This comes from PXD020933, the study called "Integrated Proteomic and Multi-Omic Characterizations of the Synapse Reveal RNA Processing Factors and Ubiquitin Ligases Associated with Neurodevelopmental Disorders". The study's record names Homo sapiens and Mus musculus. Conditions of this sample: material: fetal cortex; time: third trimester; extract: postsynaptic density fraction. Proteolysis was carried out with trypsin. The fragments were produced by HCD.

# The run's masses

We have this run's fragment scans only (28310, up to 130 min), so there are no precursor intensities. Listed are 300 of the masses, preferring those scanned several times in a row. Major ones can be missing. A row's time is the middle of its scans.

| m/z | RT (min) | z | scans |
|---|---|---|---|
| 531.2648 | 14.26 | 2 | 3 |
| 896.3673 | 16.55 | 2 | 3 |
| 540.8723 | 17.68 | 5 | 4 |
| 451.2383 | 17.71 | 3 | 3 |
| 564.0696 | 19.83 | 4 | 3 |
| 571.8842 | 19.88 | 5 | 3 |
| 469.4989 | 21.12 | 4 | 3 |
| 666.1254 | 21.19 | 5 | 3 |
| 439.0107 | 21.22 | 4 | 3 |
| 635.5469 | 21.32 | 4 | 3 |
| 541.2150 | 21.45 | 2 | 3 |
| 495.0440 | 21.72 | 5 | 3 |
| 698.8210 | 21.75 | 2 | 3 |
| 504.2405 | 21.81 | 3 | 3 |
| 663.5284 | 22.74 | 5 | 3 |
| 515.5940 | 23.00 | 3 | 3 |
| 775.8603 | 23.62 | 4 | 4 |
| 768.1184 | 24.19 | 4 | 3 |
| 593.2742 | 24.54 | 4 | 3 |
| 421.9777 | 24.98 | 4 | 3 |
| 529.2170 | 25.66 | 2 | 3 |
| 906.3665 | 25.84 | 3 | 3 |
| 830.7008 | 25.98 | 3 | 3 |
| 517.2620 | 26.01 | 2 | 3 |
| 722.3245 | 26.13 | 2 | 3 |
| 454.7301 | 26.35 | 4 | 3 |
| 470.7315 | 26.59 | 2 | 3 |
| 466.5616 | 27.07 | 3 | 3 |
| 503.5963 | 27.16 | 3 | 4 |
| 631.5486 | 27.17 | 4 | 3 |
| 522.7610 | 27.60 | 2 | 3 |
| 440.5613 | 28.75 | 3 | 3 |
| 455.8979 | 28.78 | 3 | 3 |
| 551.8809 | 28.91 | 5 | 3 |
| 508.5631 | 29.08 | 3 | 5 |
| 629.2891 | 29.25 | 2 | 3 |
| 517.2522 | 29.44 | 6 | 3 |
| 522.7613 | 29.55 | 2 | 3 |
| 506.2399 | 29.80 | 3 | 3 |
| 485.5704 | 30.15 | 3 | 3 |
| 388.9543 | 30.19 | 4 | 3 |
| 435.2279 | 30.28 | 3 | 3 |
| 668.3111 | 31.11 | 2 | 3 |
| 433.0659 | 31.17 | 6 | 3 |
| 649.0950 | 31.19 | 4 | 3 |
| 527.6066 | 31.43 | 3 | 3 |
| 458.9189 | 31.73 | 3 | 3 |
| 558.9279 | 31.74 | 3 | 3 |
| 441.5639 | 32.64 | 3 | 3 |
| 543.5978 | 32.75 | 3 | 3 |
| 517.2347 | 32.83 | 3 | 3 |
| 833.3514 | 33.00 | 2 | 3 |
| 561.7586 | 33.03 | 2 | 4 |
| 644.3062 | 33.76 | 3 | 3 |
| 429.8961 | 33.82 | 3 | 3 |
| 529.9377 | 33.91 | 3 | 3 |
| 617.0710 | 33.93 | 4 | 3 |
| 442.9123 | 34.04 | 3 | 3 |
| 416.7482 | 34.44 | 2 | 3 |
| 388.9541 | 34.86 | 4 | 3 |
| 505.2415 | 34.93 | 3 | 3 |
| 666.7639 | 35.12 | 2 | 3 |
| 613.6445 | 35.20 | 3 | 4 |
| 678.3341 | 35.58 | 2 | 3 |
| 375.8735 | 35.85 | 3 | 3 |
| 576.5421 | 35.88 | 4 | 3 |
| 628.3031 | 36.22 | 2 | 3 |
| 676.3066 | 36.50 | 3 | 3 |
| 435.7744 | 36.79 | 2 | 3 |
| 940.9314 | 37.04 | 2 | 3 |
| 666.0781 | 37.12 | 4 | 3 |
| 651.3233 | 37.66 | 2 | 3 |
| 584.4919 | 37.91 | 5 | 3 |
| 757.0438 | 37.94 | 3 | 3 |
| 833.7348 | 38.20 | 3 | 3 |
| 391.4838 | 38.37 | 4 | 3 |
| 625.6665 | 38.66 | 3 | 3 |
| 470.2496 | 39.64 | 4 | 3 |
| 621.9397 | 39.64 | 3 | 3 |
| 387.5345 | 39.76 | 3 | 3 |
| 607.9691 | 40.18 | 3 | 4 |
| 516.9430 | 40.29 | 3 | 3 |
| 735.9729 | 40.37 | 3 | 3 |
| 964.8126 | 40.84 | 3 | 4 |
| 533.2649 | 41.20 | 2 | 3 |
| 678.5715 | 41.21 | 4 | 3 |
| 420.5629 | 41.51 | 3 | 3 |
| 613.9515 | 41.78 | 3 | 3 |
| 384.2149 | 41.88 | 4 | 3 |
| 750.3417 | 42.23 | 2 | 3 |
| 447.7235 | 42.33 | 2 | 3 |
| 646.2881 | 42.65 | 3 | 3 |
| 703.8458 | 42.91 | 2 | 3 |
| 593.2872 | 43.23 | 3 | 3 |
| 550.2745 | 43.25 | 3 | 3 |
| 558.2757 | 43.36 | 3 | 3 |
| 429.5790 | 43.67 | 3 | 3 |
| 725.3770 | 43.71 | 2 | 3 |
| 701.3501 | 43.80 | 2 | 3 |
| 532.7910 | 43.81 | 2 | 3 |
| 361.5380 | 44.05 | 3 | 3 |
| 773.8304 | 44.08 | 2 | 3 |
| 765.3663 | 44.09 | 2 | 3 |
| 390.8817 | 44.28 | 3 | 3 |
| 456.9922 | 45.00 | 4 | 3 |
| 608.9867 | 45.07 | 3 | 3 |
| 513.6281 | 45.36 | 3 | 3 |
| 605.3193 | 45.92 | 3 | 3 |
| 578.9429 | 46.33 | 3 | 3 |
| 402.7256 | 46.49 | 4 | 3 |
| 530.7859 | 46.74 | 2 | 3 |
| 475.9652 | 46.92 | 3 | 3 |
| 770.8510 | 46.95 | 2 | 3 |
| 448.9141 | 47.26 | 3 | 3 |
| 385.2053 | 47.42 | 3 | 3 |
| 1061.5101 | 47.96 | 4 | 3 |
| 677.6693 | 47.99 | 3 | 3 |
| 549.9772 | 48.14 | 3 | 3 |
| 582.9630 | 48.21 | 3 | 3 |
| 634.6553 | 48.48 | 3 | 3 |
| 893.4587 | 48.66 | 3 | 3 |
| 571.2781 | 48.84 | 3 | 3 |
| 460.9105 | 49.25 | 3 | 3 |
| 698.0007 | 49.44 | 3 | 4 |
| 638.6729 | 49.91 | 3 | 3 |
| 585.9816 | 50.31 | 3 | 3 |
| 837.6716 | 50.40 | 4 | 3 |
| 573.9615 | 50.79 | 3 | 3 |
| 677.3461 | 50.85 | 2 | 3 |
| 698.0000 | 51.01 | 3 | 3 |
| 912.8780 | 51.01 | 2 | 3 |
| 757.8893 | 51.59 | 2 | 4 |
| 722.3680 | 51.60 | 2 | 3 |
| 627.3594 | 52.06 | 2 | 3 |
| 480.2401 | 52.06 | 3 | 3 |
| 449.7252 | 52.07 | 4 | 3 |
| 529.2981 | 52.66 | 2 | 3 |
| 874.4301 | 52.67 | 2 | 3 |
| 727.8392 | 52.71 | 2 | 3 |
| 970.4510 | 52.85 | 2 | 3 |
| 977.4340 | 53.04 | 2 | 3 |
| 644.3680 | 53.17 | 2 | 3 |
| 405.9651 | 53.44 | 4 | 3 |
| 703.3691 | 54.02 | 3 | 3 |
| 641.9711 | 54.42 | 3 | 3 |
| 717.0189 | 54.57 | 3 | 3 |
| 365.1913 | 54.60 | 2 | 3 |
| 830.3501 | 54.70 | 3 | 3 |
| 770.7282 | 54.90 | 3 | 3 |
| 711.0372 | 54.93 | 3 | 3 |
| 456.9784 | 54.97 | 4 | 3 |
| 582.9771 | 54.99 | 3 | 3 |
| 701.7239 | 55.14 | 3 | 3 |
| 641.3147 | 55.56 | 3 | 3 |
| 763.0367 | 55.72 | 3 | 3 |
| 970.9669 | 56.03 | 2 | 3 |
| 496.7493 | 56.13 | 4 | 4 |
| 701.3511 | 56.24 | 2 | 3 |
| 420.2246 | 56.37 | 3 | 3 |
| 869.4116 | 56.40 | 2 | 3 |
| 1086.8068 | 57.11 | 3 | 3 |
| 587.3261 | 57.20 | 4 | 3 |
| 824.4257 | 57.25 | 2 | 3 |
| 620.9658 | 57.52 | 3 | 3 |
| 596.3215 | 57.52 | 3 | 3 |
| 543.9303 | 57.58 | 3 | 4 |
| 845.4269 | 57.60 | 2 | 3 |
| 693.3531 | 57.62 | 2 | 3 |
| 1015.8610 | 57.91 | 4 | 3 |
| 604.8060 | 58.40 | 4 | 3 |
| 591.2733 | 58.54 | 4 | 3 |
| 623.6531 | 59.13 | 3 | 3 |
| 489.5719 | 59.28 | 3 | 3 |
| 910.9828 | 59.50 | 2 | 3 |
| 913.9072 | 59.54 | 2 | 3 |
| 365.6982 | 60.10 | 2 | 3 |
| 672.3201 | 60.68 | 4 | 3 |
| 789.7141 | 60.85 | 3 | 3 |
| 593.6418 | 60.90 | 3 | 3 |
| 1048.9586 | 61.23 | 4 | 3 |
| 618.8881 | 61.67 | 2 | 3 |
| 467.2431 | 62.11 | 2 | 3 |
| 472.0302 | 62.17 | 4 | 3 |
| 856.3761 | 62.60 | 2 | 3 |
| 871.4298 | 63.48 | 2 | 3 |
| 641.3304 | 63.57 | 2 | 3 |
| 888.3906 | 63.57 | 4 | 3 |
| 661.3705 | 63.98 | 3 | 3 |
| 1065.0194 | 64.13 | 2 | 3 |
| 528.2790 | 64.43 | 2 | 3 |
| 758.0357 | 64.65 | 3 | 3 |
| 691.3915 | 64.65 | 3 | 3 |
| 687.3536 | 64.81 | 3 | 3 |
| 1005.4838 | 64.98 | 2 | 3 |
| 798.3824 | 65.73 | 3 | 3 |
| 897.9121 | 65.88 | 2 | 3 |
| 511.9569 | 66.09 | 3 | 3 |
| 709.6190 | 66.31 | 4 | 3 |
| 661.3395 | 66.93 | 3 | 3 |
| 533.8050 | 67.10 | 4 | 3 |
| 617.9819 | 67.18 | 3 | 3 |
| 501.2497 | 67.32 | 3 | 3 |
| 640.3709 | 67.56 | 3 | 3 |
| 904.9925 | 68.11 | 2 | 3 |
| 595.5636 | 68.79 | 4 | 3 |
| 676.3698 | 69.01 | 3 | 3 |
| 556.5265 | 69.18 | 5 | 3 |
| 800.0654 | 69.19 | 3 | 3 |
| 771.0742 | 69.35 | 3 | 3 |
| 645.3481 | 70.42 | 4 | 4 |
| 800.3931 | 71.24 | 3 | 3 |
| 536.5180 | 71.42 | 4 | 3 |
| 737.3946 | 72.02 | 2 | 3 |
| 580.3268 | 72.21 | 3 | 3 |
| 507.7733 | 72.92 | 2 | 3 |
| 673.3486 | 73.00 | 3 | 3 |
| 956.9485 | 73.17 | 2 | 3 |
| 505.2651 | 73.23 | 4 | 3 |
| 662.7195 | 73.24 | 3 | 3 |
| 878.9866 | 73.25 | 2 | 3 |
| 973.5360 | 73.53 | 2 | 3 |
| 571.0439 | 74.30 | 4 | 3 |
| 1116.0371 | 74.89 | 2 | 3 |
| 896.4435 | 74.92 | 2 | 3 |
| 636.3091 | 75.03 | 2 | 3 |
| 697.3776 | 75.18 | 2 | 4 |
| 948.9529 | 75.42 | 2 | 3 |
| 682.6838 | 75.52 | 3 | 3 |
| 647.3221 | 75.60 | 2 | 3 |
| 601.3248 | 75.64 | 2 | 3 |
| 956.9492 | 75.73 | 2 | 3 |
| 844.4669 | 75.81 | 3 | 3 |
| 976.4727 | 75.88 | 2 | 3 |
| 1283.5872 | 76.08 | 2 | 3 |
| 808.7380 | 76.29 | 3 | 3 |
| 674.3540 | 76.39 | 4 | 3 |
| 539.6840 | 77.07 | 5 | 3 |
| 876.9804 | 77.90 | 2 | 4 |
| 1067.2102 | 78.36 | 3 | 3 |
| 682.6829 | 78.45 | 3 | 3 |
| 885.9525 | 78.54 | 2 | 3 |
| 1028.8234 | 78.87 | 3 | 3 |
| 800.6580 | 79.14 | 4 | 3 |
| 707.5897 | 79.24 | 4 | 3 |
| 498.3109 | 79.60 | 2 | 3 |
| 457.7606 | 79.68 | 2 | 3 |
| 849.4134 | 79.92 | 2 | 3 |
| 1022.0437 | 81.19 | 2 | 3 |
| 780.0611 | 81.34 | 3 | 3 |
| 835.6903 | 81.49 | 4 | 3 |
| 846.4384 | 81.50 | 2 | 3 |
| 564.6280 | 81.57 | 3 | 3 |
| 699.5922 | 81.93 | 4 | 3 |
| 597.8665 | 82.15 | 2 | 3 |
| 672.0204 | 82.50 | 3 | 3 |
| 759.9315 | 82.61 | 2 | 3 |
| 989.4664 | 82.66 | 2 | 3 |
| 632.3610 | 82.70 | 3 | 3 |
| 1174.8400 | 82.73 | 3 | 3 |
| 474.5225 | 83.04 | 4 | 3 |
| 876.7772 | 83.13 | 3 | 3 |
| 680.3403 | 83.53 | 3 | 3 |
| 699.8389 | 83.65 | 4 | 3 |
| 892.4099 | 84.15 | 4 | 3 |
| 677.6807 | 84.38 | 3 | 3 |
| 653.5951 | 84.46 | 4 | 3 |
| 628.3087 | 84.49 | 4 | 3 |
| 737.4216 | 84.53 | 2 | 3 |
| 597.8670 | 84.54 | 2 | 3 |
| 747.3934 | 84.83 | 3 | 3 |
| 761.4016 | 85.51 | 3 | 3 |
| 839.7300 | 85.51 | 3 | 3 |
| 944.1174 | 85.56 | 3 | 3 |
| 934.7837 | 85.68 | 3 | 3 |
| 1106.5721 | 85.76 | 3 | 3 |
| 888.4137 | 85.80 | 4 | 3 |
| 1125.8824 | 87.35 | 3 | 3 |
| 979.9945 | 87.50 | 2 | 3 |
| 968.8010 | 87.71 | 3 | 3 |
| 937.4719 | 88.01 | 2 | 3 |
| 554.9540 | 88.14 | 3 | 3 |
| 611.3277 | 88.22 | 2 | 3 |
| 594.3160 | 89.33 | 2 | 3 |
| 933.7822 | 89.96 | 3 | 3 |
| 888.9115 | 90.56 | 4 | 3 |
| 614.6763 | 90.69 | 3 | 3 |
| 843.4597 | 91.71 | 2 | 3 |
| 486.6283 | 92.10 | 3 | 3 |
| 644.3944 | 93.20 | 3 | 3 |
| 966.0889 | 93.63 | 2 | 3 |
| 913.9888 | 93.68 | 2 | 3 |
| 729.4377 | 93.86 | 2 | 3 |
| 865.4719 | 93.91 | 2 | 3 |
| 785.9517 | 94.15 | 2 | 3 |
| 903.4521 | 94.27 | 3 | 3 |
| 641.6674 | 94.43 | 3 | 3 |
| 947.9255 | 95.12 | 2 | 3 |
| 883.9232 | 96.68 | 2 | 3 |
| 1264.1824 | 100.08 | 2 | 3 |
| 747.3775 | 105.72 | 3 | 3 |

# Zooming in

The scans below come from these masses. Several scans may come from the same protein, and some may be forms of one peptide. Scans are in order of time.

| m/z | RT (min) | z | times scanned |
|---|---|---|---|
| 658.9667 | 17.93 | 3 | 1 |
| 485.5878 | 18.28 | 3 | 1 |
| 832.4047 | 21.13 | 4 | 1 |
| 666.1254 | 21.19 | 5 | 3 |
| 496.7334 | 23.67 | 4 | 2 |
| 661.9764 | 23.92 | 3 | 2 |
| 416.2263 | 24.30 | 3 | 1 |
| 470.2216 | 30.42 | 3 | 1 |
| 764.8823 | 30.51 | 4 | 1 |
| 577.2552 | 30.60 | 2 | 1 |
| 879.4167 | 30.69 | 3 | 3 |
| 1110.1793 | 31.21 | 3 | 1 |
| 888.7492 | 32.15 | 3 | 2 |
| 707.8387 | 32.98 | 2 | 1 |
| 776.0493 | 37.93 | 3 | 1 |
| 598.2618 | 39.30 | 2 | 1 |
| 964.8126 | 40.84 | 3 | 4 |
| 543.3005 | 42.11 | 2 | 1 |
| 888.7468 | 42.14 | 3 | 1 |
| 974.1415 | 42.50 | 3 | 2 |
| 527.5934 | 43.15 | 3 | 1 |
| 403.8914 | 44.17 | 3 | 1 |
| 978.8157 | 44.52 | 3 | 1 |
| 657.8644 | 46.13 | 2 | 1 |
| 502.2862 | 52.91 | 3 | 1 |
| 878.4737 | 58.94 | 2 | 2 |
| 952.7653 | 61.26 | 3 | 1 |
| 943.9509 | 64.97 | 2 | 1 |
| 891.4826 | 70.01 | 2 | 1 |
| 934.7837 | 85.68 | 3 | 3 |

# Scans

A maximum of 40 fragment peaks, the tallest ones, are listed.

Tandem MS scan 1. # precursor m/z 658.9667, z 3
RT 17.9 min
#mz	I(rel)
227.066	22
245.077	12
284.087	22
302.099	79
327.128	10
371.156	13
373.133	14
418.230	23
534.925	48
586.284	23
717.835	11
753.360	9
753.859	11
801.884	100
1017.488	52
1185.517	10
Proposed peptides:
1. (ac)-SDGAPASDSKPGSSEAAPSSK, 0.40
Peaks accounted for:
- 227.07: b2-H2O+
- 245.08: b2+
- 284.09: b3-H2O+
- 302.10: b3+
- 371.16: internal PASD
- 373.13: b4+
- 418.23: y4+
- 586.28: internal PASDSK
- 717.84: y15++
- 753.36: y16++
- 753.86: y16++ M+1
- 801.88: y17++
- 1017.49: y11+

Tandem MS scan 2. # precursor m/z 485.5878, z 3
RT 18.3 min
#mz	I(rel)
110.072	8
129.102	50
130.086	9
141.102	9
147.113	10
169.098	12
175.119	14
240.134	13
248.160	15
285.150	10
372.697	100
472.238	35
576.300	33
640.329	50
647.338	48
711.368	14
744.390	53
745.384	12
Proposed peptides:
1. (ac)-KTEAPAAPAAQETK, 0.65
Peaks accounted for:
- 129.10: y1-H2O+
- 130.09: y1-NH3+
- 141.10: internal AP-CO
- 147.11: y1+
- 169.10: internal AP
- 240.13: internal APA
- 248.16: y2+
- 285.15: b5++
- 372.70: y7++
- 472.24: b4+
- 576.30: y5+
- 640.33: b6+
- 647.34: y6+
- 711.37: b7+
- 744.39: y7+

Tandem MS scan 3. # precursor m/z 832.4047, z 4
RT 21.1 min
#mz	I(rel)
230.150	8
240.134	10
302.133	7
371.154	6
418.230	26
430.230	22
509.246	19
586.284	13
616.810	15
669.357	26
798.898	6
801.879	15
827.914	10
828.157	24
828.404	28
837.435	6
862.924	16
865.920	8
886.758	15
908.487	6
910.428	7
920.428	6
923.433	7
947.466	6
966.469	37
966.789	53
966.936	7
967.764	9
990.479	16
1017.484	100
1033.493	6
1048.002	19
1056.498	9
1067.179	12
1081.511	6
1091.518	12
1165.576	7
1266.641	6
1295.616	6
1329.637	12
Proposed peptides:
1. KTEAPAAPAAQETKSDGAPASDSKPGSSEAAPSSK, 0.99
Peaks accounted for:
- 230.15: b2+
- 240.13: internal APA
- 302.13: internal TEA
- 371.15: internal PASD
- 418.23: y4+
- 430.23: b4+
- 509.25: y11++
- 586.28: internal PASDSK
- 616.81: y13++
- 669.36: b7+
- 798.90: b16++
- 801.88: y17++
- 827.91: precursor-H2O++++
- 828.16: precursor-NH3++++
- 828.40: y18-H2O++
- 837.44: b9+
- 862.92: b18++
- 865.92: y19++
- 886.76: y28+++
- 908.49: b10+
- 910.43: y29+++
- 920.43: y10+
- 923.43: y20++
- 966.47: y31+++
- 966.94: y21++
- 990.48: b21++
- 1017.48: y11+
- 1048.00: b22++
- 1081.51: y23++
- 1091.52: b23++
- 1165.58: b12+
- 1266.64: b13+
- 1329.64: y28++

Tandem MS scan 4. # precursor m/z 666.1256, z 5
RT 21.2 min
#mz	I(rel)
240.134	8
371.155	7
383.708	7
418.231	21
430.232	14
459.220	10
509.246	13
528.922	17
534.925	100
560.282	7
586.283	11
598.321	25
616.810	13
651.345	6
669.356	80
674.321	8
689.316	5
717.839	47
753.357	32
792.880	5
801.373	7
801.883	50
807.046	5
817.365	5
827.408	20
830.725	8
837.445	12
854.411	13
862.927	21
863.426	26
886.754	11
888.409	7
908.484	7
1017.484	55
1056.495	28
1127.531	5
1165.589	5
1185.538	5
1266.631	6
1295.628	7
The same neutral mass as scan 3, in a different charge state and at about the same time. Recurring here: that scan's b13+, b18++, y4+, y11+, y11++, y13++, y17++ and y28+++.
Proposed peptides:
1. KTEAPAAPAAQETKSDGAPASDSKPGSSEAAPSSK, 0.99
Peaks accounted for:
- 240.13: internal APA
- 371.16: internal PASD
- 383.71: b8++
- 418.23: y4+
- 430.23: b4+
- 509.25: y11++
- 534.93: y17+++
- 586.28: internal PASDSK
- 598.32: b6+
- 616.81: y13++
- 651.35: b7-H2O+
- 669.36: b7+
- 674.32: y14++
- 717.84: y15++
- 753.36: y16++
- 792.88: y17-H2O++
- 801.88: y17++
- 807.05: y25+++
- 827.41: b17++
- 830.73: y26+++
- 837.45: b9+
- 854.41: y27+++
- 862.93: b18++
- 863.43: b18++ M+1
- 886.75: y28+++
- 908.48: b10+
- 1017.48: y11+
- 1165.59: b12+
- 1266.63: b13+

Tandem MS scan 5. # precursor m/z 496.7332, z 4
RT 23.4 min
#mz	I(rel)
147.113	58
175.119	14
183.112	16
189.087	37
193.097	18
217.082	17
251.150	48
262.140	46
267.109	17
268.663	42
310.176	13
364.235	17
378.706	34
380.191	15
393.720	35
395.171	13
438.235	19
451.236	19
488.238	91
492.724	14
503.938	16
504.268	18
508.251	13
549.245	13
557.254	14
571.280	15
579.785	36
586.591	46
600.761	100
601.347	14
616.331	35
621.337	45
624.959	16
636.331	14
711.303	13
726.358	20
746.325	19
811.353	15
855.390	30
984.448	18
Proposed peptides:
1. IIHEAGYSEEEC(cam)KQYK, 0.99
Peaks accounted for:
- 147.11: y1+
- 310.18: y2+
- 364.24: b3+
- 380.19: internal IHE
- 438.24: y3+
- 492.72: y7++
- 557.25: y8++
- 586.59: y14+++
- 600.76: y9++
- 621.34: b6+
- 726.36: y5+
- 746.33: y12++
- 855.39: y6+
- 984.45: y7+

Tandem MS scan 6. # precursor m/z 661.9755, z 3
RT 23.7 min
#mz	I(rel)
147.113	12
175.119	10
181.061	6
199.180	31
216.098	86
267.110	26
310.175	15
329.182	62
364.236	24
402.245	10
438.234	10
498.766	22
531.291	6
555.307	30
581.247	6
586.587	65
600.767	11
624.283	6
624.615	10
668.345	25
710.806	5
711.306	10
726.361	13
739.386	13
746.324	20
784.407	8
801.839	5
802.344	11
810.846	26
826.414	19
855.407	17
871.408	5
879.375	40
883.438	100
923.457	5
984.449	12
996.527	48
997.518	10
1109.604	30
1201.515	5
Same neutral mass as scan 5, at another charge and at about the same time. Shared peaks include scan 5's y2+, y3+, y5+, y6+, y7+, y9++, y12++ and y14+++.
Proposed peptides:
1. IIHEAGYSEEEC(cam)KQYK, 0.99
Peaks accounted for:
- 147.11: y1+
- 199.18: a2+
- 310.18: y2+
- 364.24: b3+
- 438.23: y3+
- 586.59: y14+++
- 600.77: y9++
- 624.28: y15+++
- 624.62: y15+++ M+1
- 710.81: y11++
- 726.36: y5+
- 746.32: y12++
- 784.41: b7+
- 801.84: y13-H2O++
- 802.34: y13-NH3++
- 810.85: y13++
- 855.41: y6+
- 879.38: y14++
- 984.45: y7+
Probably co-isolated: SQLLGSAHEVQR [z=2] - y1+ 175.12, b2+ 216.10, b3+ 329.18, y3+ 402.25, y4+ 531.29, y5+ 668.35, y6+ 739.39, y7+ 826.41, y8+ 883.44, b9+ 923.46, y9+ 996.53, y10+ 1109.60

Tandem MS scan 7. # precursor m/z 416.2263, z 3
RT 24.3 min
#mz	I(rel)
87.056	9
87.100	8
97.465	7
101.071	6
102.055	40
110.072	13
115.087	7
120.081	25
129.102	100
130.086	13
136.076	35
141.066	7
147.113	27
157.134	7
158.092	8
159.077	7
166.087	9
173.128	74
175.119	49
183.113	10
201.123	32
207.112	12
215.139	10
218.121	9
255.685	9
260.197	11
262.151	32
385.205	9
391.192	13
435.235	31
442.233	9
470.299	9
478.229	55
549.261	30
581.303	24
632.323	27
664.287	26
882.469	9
Proposed peptides:
1. LKEVLDASESR, 0.98
Peaks accounted for:
- 102.06: immonium E
- 158.09: y1-NH3+
- 175.12: y1+
- 262.15: y2+
- 391.19: y3+
- 470.30: b4+
- 478.23: y4+
- 549.26: y5+
- 664.29: y6+

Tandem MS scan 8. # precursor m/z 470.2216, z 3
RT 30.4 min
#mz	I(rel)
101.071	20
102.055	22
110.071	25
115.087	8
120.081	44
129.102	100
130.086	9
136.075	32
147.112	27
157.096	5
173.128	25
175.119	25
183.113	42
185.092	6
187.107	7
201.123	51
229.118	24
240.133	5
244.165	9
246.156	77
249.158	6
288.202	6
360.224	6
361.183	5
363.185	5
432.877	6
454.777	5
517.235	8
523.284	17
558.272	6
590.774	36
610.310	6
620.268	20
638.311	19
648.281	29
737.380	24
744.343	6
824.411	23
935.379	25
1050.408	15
Proposed peptides:
1. IDFGDSARADDAR, 0.99
Peaks accounted for:
- 120.08: immonium F
- 175.12: y1+
- 201.12: a2+
- 229.12: b2+
- 246.16: y2+
- 361.18: y3+
- 517.24: y10++
- 590.77: y11++
- 648.28: y12++

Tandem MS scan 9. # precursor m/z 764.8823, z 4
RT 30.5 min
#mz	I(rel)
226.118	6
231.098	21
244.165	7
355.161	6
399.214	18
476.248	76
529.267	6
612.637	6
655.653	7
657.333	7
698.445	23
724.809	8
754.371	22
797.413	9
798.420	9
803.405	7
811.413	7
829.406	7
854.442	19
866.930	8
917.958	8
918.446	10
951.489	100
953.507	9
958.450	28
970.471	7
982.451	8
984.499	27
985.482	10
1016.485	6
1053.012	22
Proposed peptides:
1. TEGAAEAKAEPPKAPEQEQAAPGPAAGGEAPK at M+1, 0.90
Peaks accounted for:
- 226.12: internal APG
- 231.10: b2+
- 244.17: y2+
- 355.16: internal PEQ
- 399.21: y9++
- 476.25: y11++
- 797.41: y9+
- 798.42: y9+ M+1
- 829.41: b9+
- 854.44: y10+
- 917.96: b18++
- 951.49: y11+
- 958.45: b10+
- 970.47: b31+++
- 985.48: y31+++
- 1053.01: b21++

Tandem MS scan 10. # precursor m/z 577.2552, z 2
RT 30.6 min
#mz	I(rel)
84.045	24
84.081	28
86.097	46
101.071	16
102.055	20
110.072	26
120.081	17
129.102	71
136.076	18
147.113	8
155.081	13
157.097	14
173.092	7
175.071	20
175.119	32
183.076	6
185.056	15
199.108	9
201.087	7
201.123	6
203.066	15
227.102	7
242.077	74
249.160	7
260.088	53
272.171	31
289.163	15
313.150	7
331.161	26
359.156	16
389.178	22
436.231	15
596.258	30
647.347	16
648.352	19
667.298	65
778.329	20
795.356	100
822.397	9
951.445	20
Proposed peptides:
1. DSGVQAC(cam)FNR, 0.99
Peaks accounted for:
- 84.05: immonium Q-NH3
- 101.07: immonium Q
- 120.08: immonium F
- 129.10: internal GV-CO
- 157.10: internal GV
- 175.07: a2+
- 175.12: y1+
- 185.06: b2-H2O+
- 203.07: b2+
- 242.08: b3-H2O+
- 260.09: b3+
- 289.16: y2+
- 331.16: a4+
- 359.16: b4+
- 436.23: y3+
- 596.26: y4+
- 667.30: y5+
- 778.33: y6-NH3+
- 795.36: y6+
- 951.45: y8+

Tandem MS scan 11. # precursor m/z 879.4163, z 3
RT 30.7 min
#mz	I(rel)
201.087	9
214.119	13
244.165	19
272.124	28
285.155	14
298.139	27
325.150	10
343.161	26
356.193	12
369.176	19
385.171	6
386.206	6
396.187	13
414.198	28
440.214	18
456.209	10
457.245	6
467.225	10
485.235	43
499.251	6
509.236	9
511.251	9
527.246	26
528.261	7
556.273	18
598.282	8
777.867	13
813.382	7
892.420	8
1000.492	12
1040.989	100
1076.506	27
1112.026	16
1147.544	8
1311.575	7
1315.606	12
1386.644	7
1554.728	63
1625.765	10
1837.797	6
Proposed peptides:
1. AAEAAAAPAESAAPAAGEEPSKEEGEPK, 0.90
Peaks accounted for:
- 201.09: internal AE
- 214.12: internal AAA
- 244.17: y2+
- 272.12: b3+
- 285.16: internal AAAA
- 298.14: internal PAE
- 325.15: b4-H2O+
- 343.16: b4+
- 369.18: internal APAE
- 385.17: internal PAES
- 386.21: a5+
- 396.19: b5-H2O+
- 414.20: b5+
- 456.21: internal PAESA
- 467.23: b6-H2O+
- 485.24: b6+
- 527.25: internal PAESAA
- 556.27: b7+
- 777.87: y15++
- 813.38: y16++
- 892.42: y18++
- 1000.49: y9+
- 1040.99: y21++
- 1076.51: y22++
- 1112.03: y23++
- 1147.54: y24++
- 1315.61: y12+
- 1386.64: y13+
- 1554.73: y15+
- 1625.77: y16+

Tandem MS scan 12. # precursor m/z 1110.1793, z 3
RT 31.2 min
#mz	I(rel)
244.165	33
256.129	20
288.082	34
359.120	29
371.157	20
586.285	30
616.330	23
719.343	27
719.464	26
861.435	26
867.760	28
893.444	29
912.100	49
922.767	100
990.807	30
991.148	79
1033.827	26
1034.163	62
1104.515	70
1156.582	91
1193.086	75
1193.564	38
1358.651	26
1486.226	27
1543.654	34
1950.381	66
Proposed peptides:
1. S(fo)DGAPASDSKPGSSEAAPSSKETPAATEAPSSTPK, 0.25
2. (fo)-SDGAPASDSKPGSSEAAPSSKETPAATEAPSSTPK, 0.10
The doubt is over which residue is modified.
Peaks accounted for (best match):
- 244.17: y2+
- 256.13: internal PAS
- 288.08: b3+
- 359.12: b4+
- 371.16: internal PASD
- 586.29: internal PASDSK
- 616.33: y6+
- 893.44: y18++
- 1104.52: precursor-NH3+++
- 1156.58: y12+
- 1193.09: y25++
- 1543.65: b17+

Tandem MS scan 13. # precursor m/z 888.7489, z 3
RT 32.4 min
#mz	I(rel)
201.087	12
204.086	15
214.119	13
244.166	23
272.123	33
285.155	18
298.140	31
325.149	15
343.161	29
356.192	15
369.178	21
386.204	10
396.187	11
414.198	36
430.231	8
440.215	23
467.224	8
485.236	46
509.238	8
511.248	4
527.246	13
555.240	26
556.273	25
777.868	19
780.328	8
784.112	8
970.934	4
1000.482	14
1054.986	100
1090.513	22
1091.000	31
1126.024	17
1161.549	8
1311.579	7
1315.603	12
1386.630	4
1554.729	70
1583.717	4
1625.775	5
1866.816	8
Proposed peptides:
1. AAEAAAAPAES(fo)AAPAAGEEPSKEEGEPK, 0.35
Peaks accounted for:
- 201.09: internal AE
- 214.12: internal AAA
- 244.17: y2+
- 272.12: b3+
- 285.16: internal AAAA
- 298.14: internal PAE
- 325.15: b4-H2O+
- 343.16: b4+
- 369.18: internal APAE
- 386.20: a5+
- 396.19: b5-H2O+
- 414.20: b5+
- 430.23: y4+
- 467.22: b6-H2O+
- 485.24: b6+
- 555.24: internal PAES(fo)AA
- 556.27: b7+
- 777.87: y15++
- 970.93: y19++
- 1054.99: y21++
- 1090.51: y22++
- 1126.02: y23++
- 1161.55: y24++
- 1315.60: y12+
- 1386.63: y13+
- 1554.73: y15+
- 1625.78: y16+

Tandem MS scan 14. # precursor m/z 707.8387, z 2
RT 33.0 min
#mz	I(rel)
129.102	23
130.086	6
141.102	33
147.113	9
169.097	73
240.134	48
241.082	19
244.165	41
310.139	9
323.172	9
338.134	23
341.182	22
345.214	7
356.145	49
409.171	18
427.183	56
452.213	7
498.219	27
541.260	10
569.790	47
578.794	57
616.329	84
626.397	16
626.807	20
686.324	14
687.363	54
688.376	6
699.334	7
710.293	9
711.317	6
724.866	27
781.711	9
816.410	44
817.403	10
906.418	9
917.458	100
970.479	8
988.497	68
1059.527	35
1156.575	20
Proposed peptides:
1. (fo)-ETPAATEAPSSTPK, 0.85
2. ET(fo)PAATEAPSSTPK, 0.05
The doubt is over which residue is modified.
Peaks accounted for (best match):
- 129.10: y1-H2O+
- 130.09: y1-NH3+
- 141.10: internal PA-CO
- 147.11: y1+
- 169.10: internal PA
- 240.13: internal PAA
- 241.08: b2-H2O+
- 244.17: y2+
- 338.13: b3-H2O+
- 341.18: internal TPAA
- 345.21: y3+
- 356.15: b3+
- 409.17: b4-H2O+
- 427.18: b4+
- 498.22: b5+
- 541.26: internal PAATEA
- 569.79: y12-H2O++
- 578.79: y12++
- 616.33: y6+
- 687.36: y7+
- 699.33: precursor-NH3++
- 710.29: b7-H2O+
- 816.41: y8+
- 917.46: y9+
- 970.48: y10-H2O+
- 988.50: y10+
- 1059.53: y11+
- 1156.58: y12+

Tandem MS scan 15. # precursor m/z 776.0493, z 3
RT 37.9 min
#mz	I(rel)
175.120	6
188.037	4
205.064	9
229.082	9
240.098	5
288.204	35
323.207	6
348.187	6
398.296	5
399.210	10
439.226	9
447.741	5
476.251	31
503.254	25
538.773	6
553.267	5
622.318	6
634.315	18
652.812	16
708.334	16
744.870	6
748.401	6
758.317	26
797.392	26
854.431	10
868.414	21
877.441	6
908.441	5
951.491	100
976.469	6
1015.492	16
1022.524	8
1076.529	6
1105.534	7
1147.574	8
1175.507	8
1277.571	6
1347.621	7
Proposed peptides:
1. (fo)-AEPPKAPEQEQAAPGPAAGGEAPK, 0.35
Peaks accounted for:
- 229.08: b2+
- 323.21: internal PPK
- 399.21: y9++
- 476.25: y11++
- 503.25: y12-NH3++
- 538.77: y13-NH3++
- 553.27: b10++
- 622.32: b6+
- 652.81: b12++
- 854.43: y10+
- 951.49: y11+
- 976.47: b9+
- 1022.52: y12+
- 1076.53: y13-NH3+
- 1105.53: b10+

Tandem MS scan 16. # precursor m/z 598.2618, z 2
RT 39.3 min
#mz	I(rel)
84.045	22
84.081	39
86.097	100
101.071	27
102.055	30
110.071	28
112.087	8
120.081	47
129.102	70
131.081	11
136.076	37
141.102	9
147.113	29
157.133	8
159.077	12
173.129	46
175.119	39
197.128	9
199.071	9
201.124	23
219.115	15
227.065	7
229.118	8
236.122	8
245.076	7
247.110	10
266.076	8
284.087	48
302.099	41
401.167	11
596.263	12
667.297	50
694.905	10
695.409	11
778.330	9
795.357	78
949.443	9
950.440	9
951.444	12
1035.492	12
Against scan 10, this peptide measures about 42.01 Da heavier. Recurring here: scan 10's y1+, y4+, y5+, y6+ and y8+. Moved by the same mass: scan 10's b2+ to 245.08, b3+ to 302.10, b4+ to 401.17.
Proposed peptides:
1. (ac)-DSGVQAC(cam)FNR, 0.85
Peaks accounted for:
- 84.05: immonium Q-NH3
- 101.07: immonium Q
- 112.09: immonium R-NH3
- 120.08: immonium F
- 175.12: y1+
- 227.07: b2-H2O+
- 245.08: b2+
- 284.09: b3-H2O+
- 302.10: b3+
- 401.17: b4+
- 596.26: y4+
- 667.30: y5+
- 778.33: y6-NH3+
- 795.36: y6+
- 951.44: y8+

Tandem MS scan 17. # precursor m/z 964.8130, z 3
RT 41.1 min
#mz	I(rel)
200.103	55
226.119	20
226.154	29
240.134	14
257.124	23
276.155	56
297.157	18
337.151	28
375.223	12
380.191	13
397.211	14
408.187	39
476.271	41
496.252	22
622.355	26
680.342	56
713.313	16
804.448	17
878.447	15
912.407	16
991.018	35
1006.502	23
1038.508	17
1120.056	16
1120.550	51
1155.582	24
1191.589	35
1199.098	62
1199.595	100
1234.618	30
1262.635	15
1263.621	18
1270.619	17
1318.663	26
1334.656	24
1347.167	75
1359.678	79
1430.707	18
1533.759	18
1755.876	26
Proposed peptides:
1. AQGPAASAEEPKPVEAPAANSDQTVTVKE, 0.99
Peaks accounted for:
- 200.10: b2+
- 226.12: internal GPA
- 226.15: internal PK
- 240.13: internal PAA
- 257.12: b3+
- 276.16: y2+
- 297.16: internal GPAA
- 337.15: b4-NH3+
- 375.22: y3+
- 397.21: internal PVEA
- 408.19: b5-NH3+
- 476.27: y4+
- 496.25: b6+
- 622.36: internal PKPVEA
- 680.34: y13++
- 804.45: y7+
- 878.45: y17++
- 912.41: b10+
- 991.02: y19++
- 1006.50: y9+
- 1120.06: y21++
- 1120.55: y10+
- 1155.58: y22++
- 1191.59: y11+
- 1199.10: y23++
- 1199.60: y23++ M+1
- 1234.62: b13+
- 1262.64: y12+
- 1318.66: y26++
- 1347.17: y27++
- 1359.68: y13+
- 1430.71: y14+
- 1533.76: b16+
- 1755.88: y17+

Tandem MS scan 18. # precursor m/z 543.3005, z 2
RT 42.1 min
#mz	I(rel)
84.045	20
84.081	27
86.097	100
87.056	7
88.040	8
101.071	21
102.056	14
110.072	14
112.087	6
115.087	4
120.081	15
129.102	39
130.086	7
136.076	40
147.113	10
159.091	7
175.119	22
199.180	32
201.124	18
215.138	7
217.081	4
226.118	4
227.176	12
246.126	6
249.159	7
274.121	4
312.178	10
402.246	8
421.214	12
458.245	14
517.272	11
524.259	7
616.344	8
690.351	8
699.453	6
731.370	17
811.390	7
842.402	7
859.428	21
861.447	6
Proposed peptides:
1. LLQDVDINR, 0.99
Peaks accounted for:
- 84.05: immonium Q-NH3
- 86.10: immonium L/I
- 87.06: immonium N
- 88.04: immonium D
- 101.07: immonium Q
- 112.09: immonium R-NH3
- 175.12: y1+
- 199.18: a2+
- 227.18: b2+
- 402.25: y3+
- 421.21: y7-H2O++
- 517.27: y4+
- 616.34: y5+
- 731.37: y6+
- 842.40: y7-NH3+
- 859.43: y7+

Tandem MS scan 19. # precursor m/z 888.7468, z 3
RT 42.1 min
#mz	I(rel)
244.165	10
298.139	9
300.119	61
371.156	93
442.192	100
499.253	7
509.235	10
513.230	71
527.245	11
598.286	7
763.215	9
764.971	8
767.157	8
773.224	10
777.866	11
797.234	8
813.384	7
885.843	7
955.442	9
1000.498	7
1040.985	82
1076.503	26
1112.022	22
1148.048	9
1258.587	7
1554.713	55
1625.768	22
Proposed peptides:
1. (fo)-AAEAAAAPAESAAPAAGEEPSKEEGEPK, 0.40
Peaks accounted for:
- 244.17: y2+
- 298.14: internal PAE
- 300.12: b3+
- 371.16: b4+
- 442.19: b5+
- 513.23: b6+
- 527.25: internal PAESAA
- 777.87: y15++
- 813.38: y16++
- 1000.50: y9+
- 1040.99: y21++
- 1076.50: y22++
- 1112.02: y23++
- 1258.59: y11+
- 1554.71: y15+
- 1625.77: y16+

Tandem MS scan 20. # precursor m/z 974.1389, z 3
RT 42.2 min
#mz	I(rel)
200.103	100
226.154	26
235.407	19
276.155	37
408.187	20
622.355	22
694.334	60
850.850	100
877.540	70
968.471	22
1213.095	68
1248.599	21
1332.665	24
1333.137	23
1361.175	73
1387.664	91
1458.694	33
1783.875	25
Proposed peptides:
1. AQGPAASAEEPKPVEAPAANS(fo)DQTVTVKE, 0.20
2. AQGPAASAEEPKPVEAPAANSDQT(fo)VTVKE, 0.10
3. AQGPAASAEEPKPVEAPAANSDQTVT(fo)VKE, 0.10
The doubt is over which residue is modified.
Peaks accounted for (best match):
- 200.10: b2+
- 226.15: internal PK
- 276.16: y2+
- 408.19: b5-NH3+
- 622.36: internal PKPVEA
- 694.33: y13++
- 968.47: precursor-NH3+++
- 1213.10: y23++
- 1248.60: y24++
- 1332.67: y26++
- 1361.18: y27++
- 1387.66: y13+
- 1458.69: y14+
- 1783.88: y17+

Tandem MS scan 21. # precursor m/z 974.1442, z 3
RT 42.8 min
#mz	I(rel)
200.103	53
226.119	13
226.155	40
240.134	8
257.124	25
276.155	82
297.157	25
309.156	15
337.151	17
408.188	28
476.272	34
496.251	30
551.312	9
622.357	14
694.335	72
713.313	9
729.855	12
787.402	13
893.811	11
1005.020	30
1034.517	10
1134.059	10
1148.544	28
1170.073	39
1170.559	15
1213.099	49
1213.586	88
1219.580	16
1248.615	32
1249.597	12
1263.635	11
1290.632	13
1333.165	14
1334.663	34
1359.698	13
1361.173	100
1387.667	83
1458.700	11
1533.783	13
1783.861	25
Relative to scan 17, the neutral mass is about 27.99 Da heavier. Recurring here: scan 17's b2+, b3+, b6+, b16+, y2+ and y4+. Shifted by that mass: that scan's y9+ to 1034.52, y10+ to 1148.54, y11+ to 1219.58, y12+ to 1290.63, y13+ to 1387.67.
Proposed peptides:
1. AQGPAASAEEPKPVEAPAANS(fo)DQTVTVKE, 0.60
2. AQGPAASAEEPKPVEAPAANSDQT(fo)VTVKE, 0.25
The doubt is over which residue is modified.
Peaks accounted for (best match):
- 200.10: b2+
- 226.12: internal GPA
- 226.16: internal PK
- 240.13: internal PAA
- 257.12: b3+
- 276.16: y2+
- 297.16: internal GPAA
- 337.15: b4-NH3+
- 408.19: b5-NH3+
- 476.27: y4+
- 496.25: b6+
- 622.36: internal PKPVEA
- 694.34: y13++
- 729.86: y14++
- 1005.02: y19++
- 1034.52: y9+
- 1134.06: y21++
- 1148.54: y10+
- 1213.10: y23++
- 1219.58: y11+
- 1248.62: y24++
- 1290.63: y12+
- 1361.17: y27++
- 1387.67: y13+
- 1458.70: y14+
- 1533.78: b16+
- 1783.86: y17+

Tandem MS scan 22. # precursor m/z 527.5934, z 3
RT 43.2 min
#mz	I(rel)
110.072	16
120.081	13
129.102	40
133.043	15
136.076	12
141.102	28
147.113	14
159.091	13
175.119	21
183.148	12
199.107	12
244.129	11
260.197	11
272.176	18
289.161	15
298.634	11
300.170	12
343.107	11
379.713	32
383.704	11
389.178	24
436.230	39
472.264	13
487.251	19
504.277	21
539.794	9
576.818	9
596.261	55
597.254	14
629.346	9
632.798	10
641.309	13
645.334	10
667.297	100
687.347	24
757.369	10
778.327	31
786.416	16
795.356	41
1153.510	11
Relative to scan 10, this peptide measures about 427.26 Da heavier. Recurring here: scan 10's y1+, y2+, y3+, y4+, y5+ and y6+. Shifted by that mass: that scan's b3+ to 687.35 (b6+ here), b4+ to 786.42 (b7+ here).
Proposed peptides:
1. LWKDSGVQAC(cam)FNR, 0.99
Peaks accounted for:
- 120.08: immonium F
- 133.04: immonium C(cam)
- 159.09: immonium W
- 175.12: y1+
- 244.13: internal KD
- 272.18: a2+
- 289.16: y2+
- 298.63: y4++
- 300.17: b2+
- 436.23: y3+
- 596.26: y4+
- 641.31: y11++
- 667.30: y5+
- 687.35: b6+
- 778.33: y6-NH3+
- 786.42: b7+
- 795.36: y6+
- 1153.51: y10+

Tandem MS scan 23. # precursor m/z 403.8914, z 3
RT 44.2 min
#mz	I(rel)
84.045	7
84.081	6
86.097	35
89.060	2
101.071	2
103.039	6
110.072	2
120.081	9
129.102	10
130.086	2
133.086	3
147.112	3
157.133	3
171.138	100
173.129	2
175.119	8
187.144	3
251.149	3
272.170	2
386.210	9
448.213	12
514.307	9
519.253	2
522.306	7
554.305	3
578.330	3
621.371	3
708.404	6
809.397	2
Proposed peptides:
1. LHLVDLAGSER, 0.85
2. IHLVDLAGSER, 0.05
I/L variants: identical fragment masses.
Peaks accounted for (best match):
- 84.05: immonium E-H2O
- 86.10: immonium L/I
- 110.07: immonium H
- 175.12: y1+
- 251.15: b2+
- 448.21: y4+
- 519.25: y5+
- 578.33: b5+

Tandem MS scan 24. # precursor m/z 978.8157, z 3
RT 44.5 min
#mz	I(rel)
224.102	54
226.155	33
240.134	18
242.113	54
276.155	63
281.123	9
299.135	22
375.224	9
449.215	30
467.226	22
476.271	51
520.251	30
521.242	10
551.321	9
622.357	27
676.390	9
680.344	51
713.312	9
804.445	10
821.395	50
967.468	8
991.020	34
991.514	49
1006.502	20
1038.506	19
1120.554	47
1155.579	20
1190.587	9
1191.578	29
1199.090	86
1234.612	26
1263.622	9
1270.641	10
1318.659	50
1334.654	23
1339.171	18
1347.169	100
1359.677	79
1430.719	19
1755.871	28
Relative to scan 17, the neutral mass is about 42.01 Da heavier. Recurring here: that scan's y13++, y14+, y17+, y19++, y22++, y23++, y26++ and y27++. Shifted by that mass: scan 17's b2+ to 242.11, b3+ to 299.14.
Proposed peptides:
1. (ac)-AQGPAASAEEPKPVEAPAANSDQTVTVKE, 0.60
Peaks accounted for:
- 224.10: b2-H2O+
- 226.16: internal PK
- 240.13: internal PAA
- 242.11: b2+
- 276.16: y2+
- 281.12: b3-H2O+
- 299.14: b3+
- 375.22: y3+
- 449.22: b5-H2O+
- 467.23: b5+
- 476.27: y4+
- 520.25: b6-H2O+
- 521.24: b6-NH3+
- 551.32: internal PKPVE
- 622.36: internal PKPVEA
- 676.39: y6+
- 680.34: y13++
- 804.45: y7+
- 821.40: y16-NH3++
- 991.02: y19++
- 991.51: y19++ M+1
- 1006.50: y9+
- 1120.55: y10+
- 1155.58: y22++
- 1190.59: y23-NH3++
- 1191.58: y11+
- 1199.09: y23++
- 1234.61: y24++
- 1318.66: y26++
- 1347.17: y27++
- 1359.68: y13+
- 1430.72: y14+
- 1755.87: y17+

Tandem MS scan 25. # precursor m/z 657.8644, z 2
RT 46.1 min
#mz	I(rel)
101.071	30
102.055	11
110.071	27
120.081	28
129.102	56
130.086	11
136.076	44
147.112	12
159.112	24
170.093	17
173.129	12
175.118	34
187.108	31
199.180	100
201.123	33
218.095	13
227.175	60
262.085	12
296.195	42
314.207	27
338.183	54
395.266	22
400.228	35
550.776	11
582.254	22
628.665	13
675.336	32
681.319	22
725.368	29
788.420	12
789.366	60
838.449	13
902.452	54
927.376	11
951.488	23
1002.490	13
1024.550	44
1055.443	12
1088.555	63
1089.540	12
Proposed peptides:
1. LLSVLNQM(ox)PQR, 0.99
Peaks accounted for:
- 101.07: immonium Q
- 159.11: internal SV-CO
- 173.13: internal LS-CO
- 175.12: y1+
- 187.11: internal SV
- 199.18: a2+
- 201.12: internal LS
- 227.18: b2+
- 296.20: b3-H2O+
- 314.21: b3+
- 395.27: b4-H2O+
- 400.23: y3+
- 725.37: y6-CH4SO+
- 789.37: y6+
- 838.45: y7-CH4SO+
- 902.45: y7+
- 1024.55: y9-CH4SO+
- 1088.56: y9+

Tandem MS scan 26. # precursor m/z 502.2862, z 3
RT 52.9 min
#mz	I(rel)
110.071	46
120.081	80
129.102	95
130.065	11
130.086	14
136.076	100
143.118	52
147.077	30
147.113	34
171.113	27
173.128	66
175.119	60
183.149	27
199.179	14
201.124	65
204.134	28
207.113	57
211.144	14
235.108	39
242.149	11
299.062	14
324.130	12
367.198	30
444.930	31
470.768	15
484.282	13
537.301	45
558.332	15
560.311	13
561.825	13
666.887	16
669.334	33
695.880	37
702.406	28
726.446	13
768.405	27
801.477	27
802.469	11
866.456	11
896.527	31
Proposed peptides:
1. IGPEKIDTLGIYGK at M+1, 0.99
Peaks accounted for:
- 129.10: y1-H2O+
- 130.09: y1-NH3+
- 136.08: immonium Y
- 143.12: a2+
- 147.11: y1+
- 171.11: b2+
- 204.13: y2+
- 367.20: y3+
- 484.28: b9++
- 537.30: y5+
- 695.88: y13++
- 866.46: y8+

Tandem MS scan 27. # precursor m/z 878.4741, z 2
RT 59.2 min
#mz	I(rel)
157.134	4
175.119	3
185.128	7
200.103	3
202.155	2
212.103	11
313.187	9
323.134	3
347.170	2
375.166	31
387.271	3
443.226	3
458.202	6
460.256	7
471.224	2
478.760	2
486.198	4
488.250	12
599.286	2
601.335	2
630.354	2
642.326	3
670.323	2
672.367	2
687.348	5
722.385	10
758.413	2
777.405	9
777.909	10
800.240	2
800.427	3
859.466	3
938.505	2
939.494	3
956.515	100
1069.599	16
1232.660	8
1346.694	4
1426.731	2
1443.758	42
Proposed peptides:
1. IAQPNYIPTQQDVLR, 0.99
Peaks accounted for:
- 157.13: a2+
- 175.12: y1+
- 185.13: b2+
- 200.10: internal AQ
- 212.10: internal PN
- 313.19: b3+
- 375.17: internal PNY
- 387.27: y3+
- 478.76: y8++
- 488.25: internal PNYI
- 630.35: y5+
- 670.32: b6-NH3+
- 687.35: b6+
- 722.39: y12++
- 758.41: y6+
- 777.41: y13-H2O++
- 777.91: y13-H2O++ M+1
- 800.43: b7+
- 859.47: y7+
- 938.51: y8-H2O+
- 939.49: y8-NH3+
- 956.52: y8+
- 1069.60: y9+
- 1232.66: y10+
- 1346.69: y11+
- 1426.73: y12-NH3+
- 1443.76: y12+

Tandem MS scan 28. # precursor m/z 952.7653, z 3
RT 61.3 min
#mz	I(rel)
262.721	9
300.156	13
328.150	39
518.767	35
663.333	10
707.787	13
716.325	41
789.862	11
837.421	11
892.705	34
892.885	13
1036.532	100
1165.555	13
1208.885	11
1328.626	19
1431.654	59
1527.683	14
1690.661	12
Proposed peptides:
1. GSDTLSHSQDN(deam)GVDIYEPLYTQGETK at M+1, 0.55
Peaks accounted for:
- 518.77: y9++
- 663.33: y6+
- 707.79: b14++
- 1036.53: y9+
- 1165.56: y10+
- 1328.63: y11+
- 1527.68: b15+

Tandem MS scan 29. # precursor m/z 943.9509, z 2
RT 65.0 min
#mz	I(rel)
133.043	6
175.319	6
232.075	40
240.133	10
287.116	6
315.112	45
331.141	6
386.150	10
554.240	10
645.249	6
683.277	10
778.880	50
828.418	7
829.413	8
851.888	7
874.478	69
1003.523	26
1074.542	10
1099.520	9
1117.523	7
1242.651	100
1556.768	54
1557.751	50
Proposed peptides:
1. AC(cam)VPGC(cam)PAAEPSPASFLR, 0.90
Peaks accounted for:
- 133.04: immonium C(cam)
- 232.08: b2+
- 240.13: internal PAA
- 315.11: internal PGC(cam)
- 331.14: b3+
- 386.15: internal GC(cam)PA
- 554.24: internal PGC(cam)PAA
- 645.25: b6+
- 778.88: y15++
- 828.42: y16++
- 874.48: y8+
- 1003.52: y9+
- 1242.65: y12+
- 1556.77: y15+

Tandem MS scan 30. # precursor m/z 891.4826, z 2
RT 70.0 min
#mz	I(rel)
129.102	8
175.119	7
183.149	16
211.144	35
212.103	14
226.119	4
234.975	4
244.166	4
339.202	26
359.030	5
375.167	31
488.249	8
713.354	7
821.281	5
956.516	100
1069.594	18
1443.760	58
Proposed peptides:
1. (+26)-IAQPNYIPTQQDVLR, 0.40
Peaks accounted for:
- 175.12: y1+
- 183.15: a2+
- 211.14: b2+
- 212.10: internal PN
- 226.12: internal QP
- 339.20: b3+
- 375.17: internal PNY
- 488.25: internal PNYI
- 713.35: b6+
- 956.52: y8+
- 1069.59: y9+
- 1443.76: y12+

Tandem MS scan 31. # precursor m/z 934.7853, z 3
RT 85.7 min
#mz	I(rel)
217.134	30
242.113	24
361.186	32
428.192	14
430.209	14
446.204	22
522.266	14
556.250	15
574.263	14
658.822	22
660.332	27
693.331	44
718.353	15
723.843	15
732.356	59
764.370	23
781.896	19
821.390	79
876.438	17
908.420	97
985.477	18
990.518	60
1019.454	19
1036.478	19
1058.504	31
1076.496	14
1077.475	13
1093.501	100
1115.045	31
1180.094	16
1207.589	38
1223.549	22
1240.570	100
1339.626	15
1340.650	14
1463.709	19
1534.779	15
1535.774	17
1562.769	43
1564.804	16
Proposed peptides: not identified

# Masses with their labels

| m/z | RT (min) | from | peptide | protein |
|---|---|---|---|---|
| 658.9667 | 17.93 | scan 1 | (ac)-SDGAPASDSKPGSSEAAPSSK (only a guess) | BASP1, if the peptide is right |
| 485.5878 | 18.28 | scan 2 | (ac)-KTEAPAAPAAQETK (uncertain) | BASP1, if the peptide is right |
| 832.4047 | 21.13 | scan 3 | KTEAPAAPAAQETKSDGAPASDSKPGSSEAAPSSK | BASP1 |
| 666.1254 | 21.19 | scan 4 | KTEAPAAPAAQETKSDGAPASDSKPGSSEAAPSSK | BASP1 |
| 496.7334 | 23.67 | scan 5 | IIHEAGYSEEEC(cam)KQYK | GNAI1 |
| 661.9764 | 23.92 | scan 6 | IIHEAGYSEEEC(cam)KQYK | GNAI1 |
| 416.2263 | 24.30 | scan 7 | LKEVLDASESR | CROCC |
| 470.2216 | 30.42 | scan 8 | IDFGDSARADDAR | GNAI1 |
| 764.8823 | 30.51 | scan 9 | TEGAAEAKAEPPKAPEQEQAAPGPAAGGEAPK at M+1 | BASP1 |
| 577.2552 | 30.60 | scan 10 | DSGVQAC(cam)FNR | GNAI1 |
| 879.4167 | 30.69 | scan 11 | AAEAAAAPAESAAPAAGEEPSKEEGEPK | BASP1 |
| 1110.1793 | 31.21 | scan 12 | S(fo)DGAPASDSKPGSSEAAPSSKETPAATEAPSSTPK (only a guess) | BASP1, if the peptide is right |
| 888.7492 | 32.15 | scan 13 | AAEAAAAPAES(fo)AAPAAGEEPSKEEGEPK (only a guess) | BASP1, if the peptide is right |
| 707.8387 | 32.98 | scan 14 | (fo)-ETPAATEAPSSTPK (site uncertain) | BASP1 |
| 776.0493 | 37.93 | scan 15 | (fo)-AEPPKAPEQEQAAPGPAAGGEAPK (only a guess) | BASP1, if the peptide is right |
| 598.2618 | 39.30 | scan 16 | (ac)-DSGVQAC(cam)FNR | GNAI1 |
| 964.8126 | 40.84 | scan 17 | AQGPAASAEEPKPVEAPAANSDQTVTVKE | BASP1 |
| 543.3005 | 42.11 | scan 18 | LLQDVDINR | NBEA |
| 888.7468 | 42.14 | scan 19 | (fo)-AAEAAAAPAESAAPAAGEEPSKEEGEPK (only a guess) | BASP1, if the peptide is right |
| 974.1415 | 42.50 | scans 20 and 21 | AQGPAASAEEPKPVEAPAANS(fo)DQTVTVKE (site uncertain) | BASP1 |
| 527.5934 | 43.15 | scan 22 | LWKDSGVQAC(cam)FNR | GNAI1 |
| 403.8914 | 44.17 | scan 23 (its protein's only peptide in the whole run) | LHLVDLAGSER | KIF3A (or a close relative) (rests on one peptide) |
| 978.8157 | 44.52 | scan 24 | (ac)-AQGPAASAEEPKPVEAPAANSDQTVTVKE (uncertain) | BASP1, if the peptide is right |
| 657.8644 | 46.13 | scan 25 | LLSVLNQM(ox)PQR | NBEA |
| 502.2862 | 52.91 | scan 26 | IGPEKIDTLGIYGK at M+1 | LGALS8 |
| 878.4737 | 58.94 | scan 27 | IAQPNYIPTQQDVLR | GNAI1 |
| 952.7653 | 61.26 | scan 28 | GSDTLSHSQDN(deam)GVDIYEPLYTQGETK at M+1 (uncertain) | MDGA1, if the peptide is right |
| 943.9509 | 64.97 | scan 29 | AC(cam)VPGC(cam)PAAEPSPASFLR | SBF1 |
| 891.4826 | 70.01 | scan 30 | (+26)-IAQPNYIPTQQDVLR (only a guess) | GNAI1, if the peptide is right |
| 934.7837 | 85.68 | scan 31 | unassigned | - |

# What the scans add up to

- Scans 3, 4, 9, 11, 14, 17 and 21: 5 peptides of Brain acid soluble protein 1 (BASP1, P80723). These scans cover residues 90-227 of its 227 residues. Scans 1, 2, 12, 13, 15, 19, 20 and 24 may belong here too.
- Scans 5, 6, 8, 10, 16, 22 and 27: 5 peptides of Guanine nucleotide-binding protein G(i) subunit alpha-1 (GNAI1, P63096). These scans cover residues 55-70, 93-105, 130-142 and 162-176 of its 354 residues. Scan 30 may belong here too.
- Scans 18 and 25: 2 peptides of Neurobeachin (NBEA, Q8NFP9). These scans cover residues 216-226 and 1537-1545 of its 2946 residues.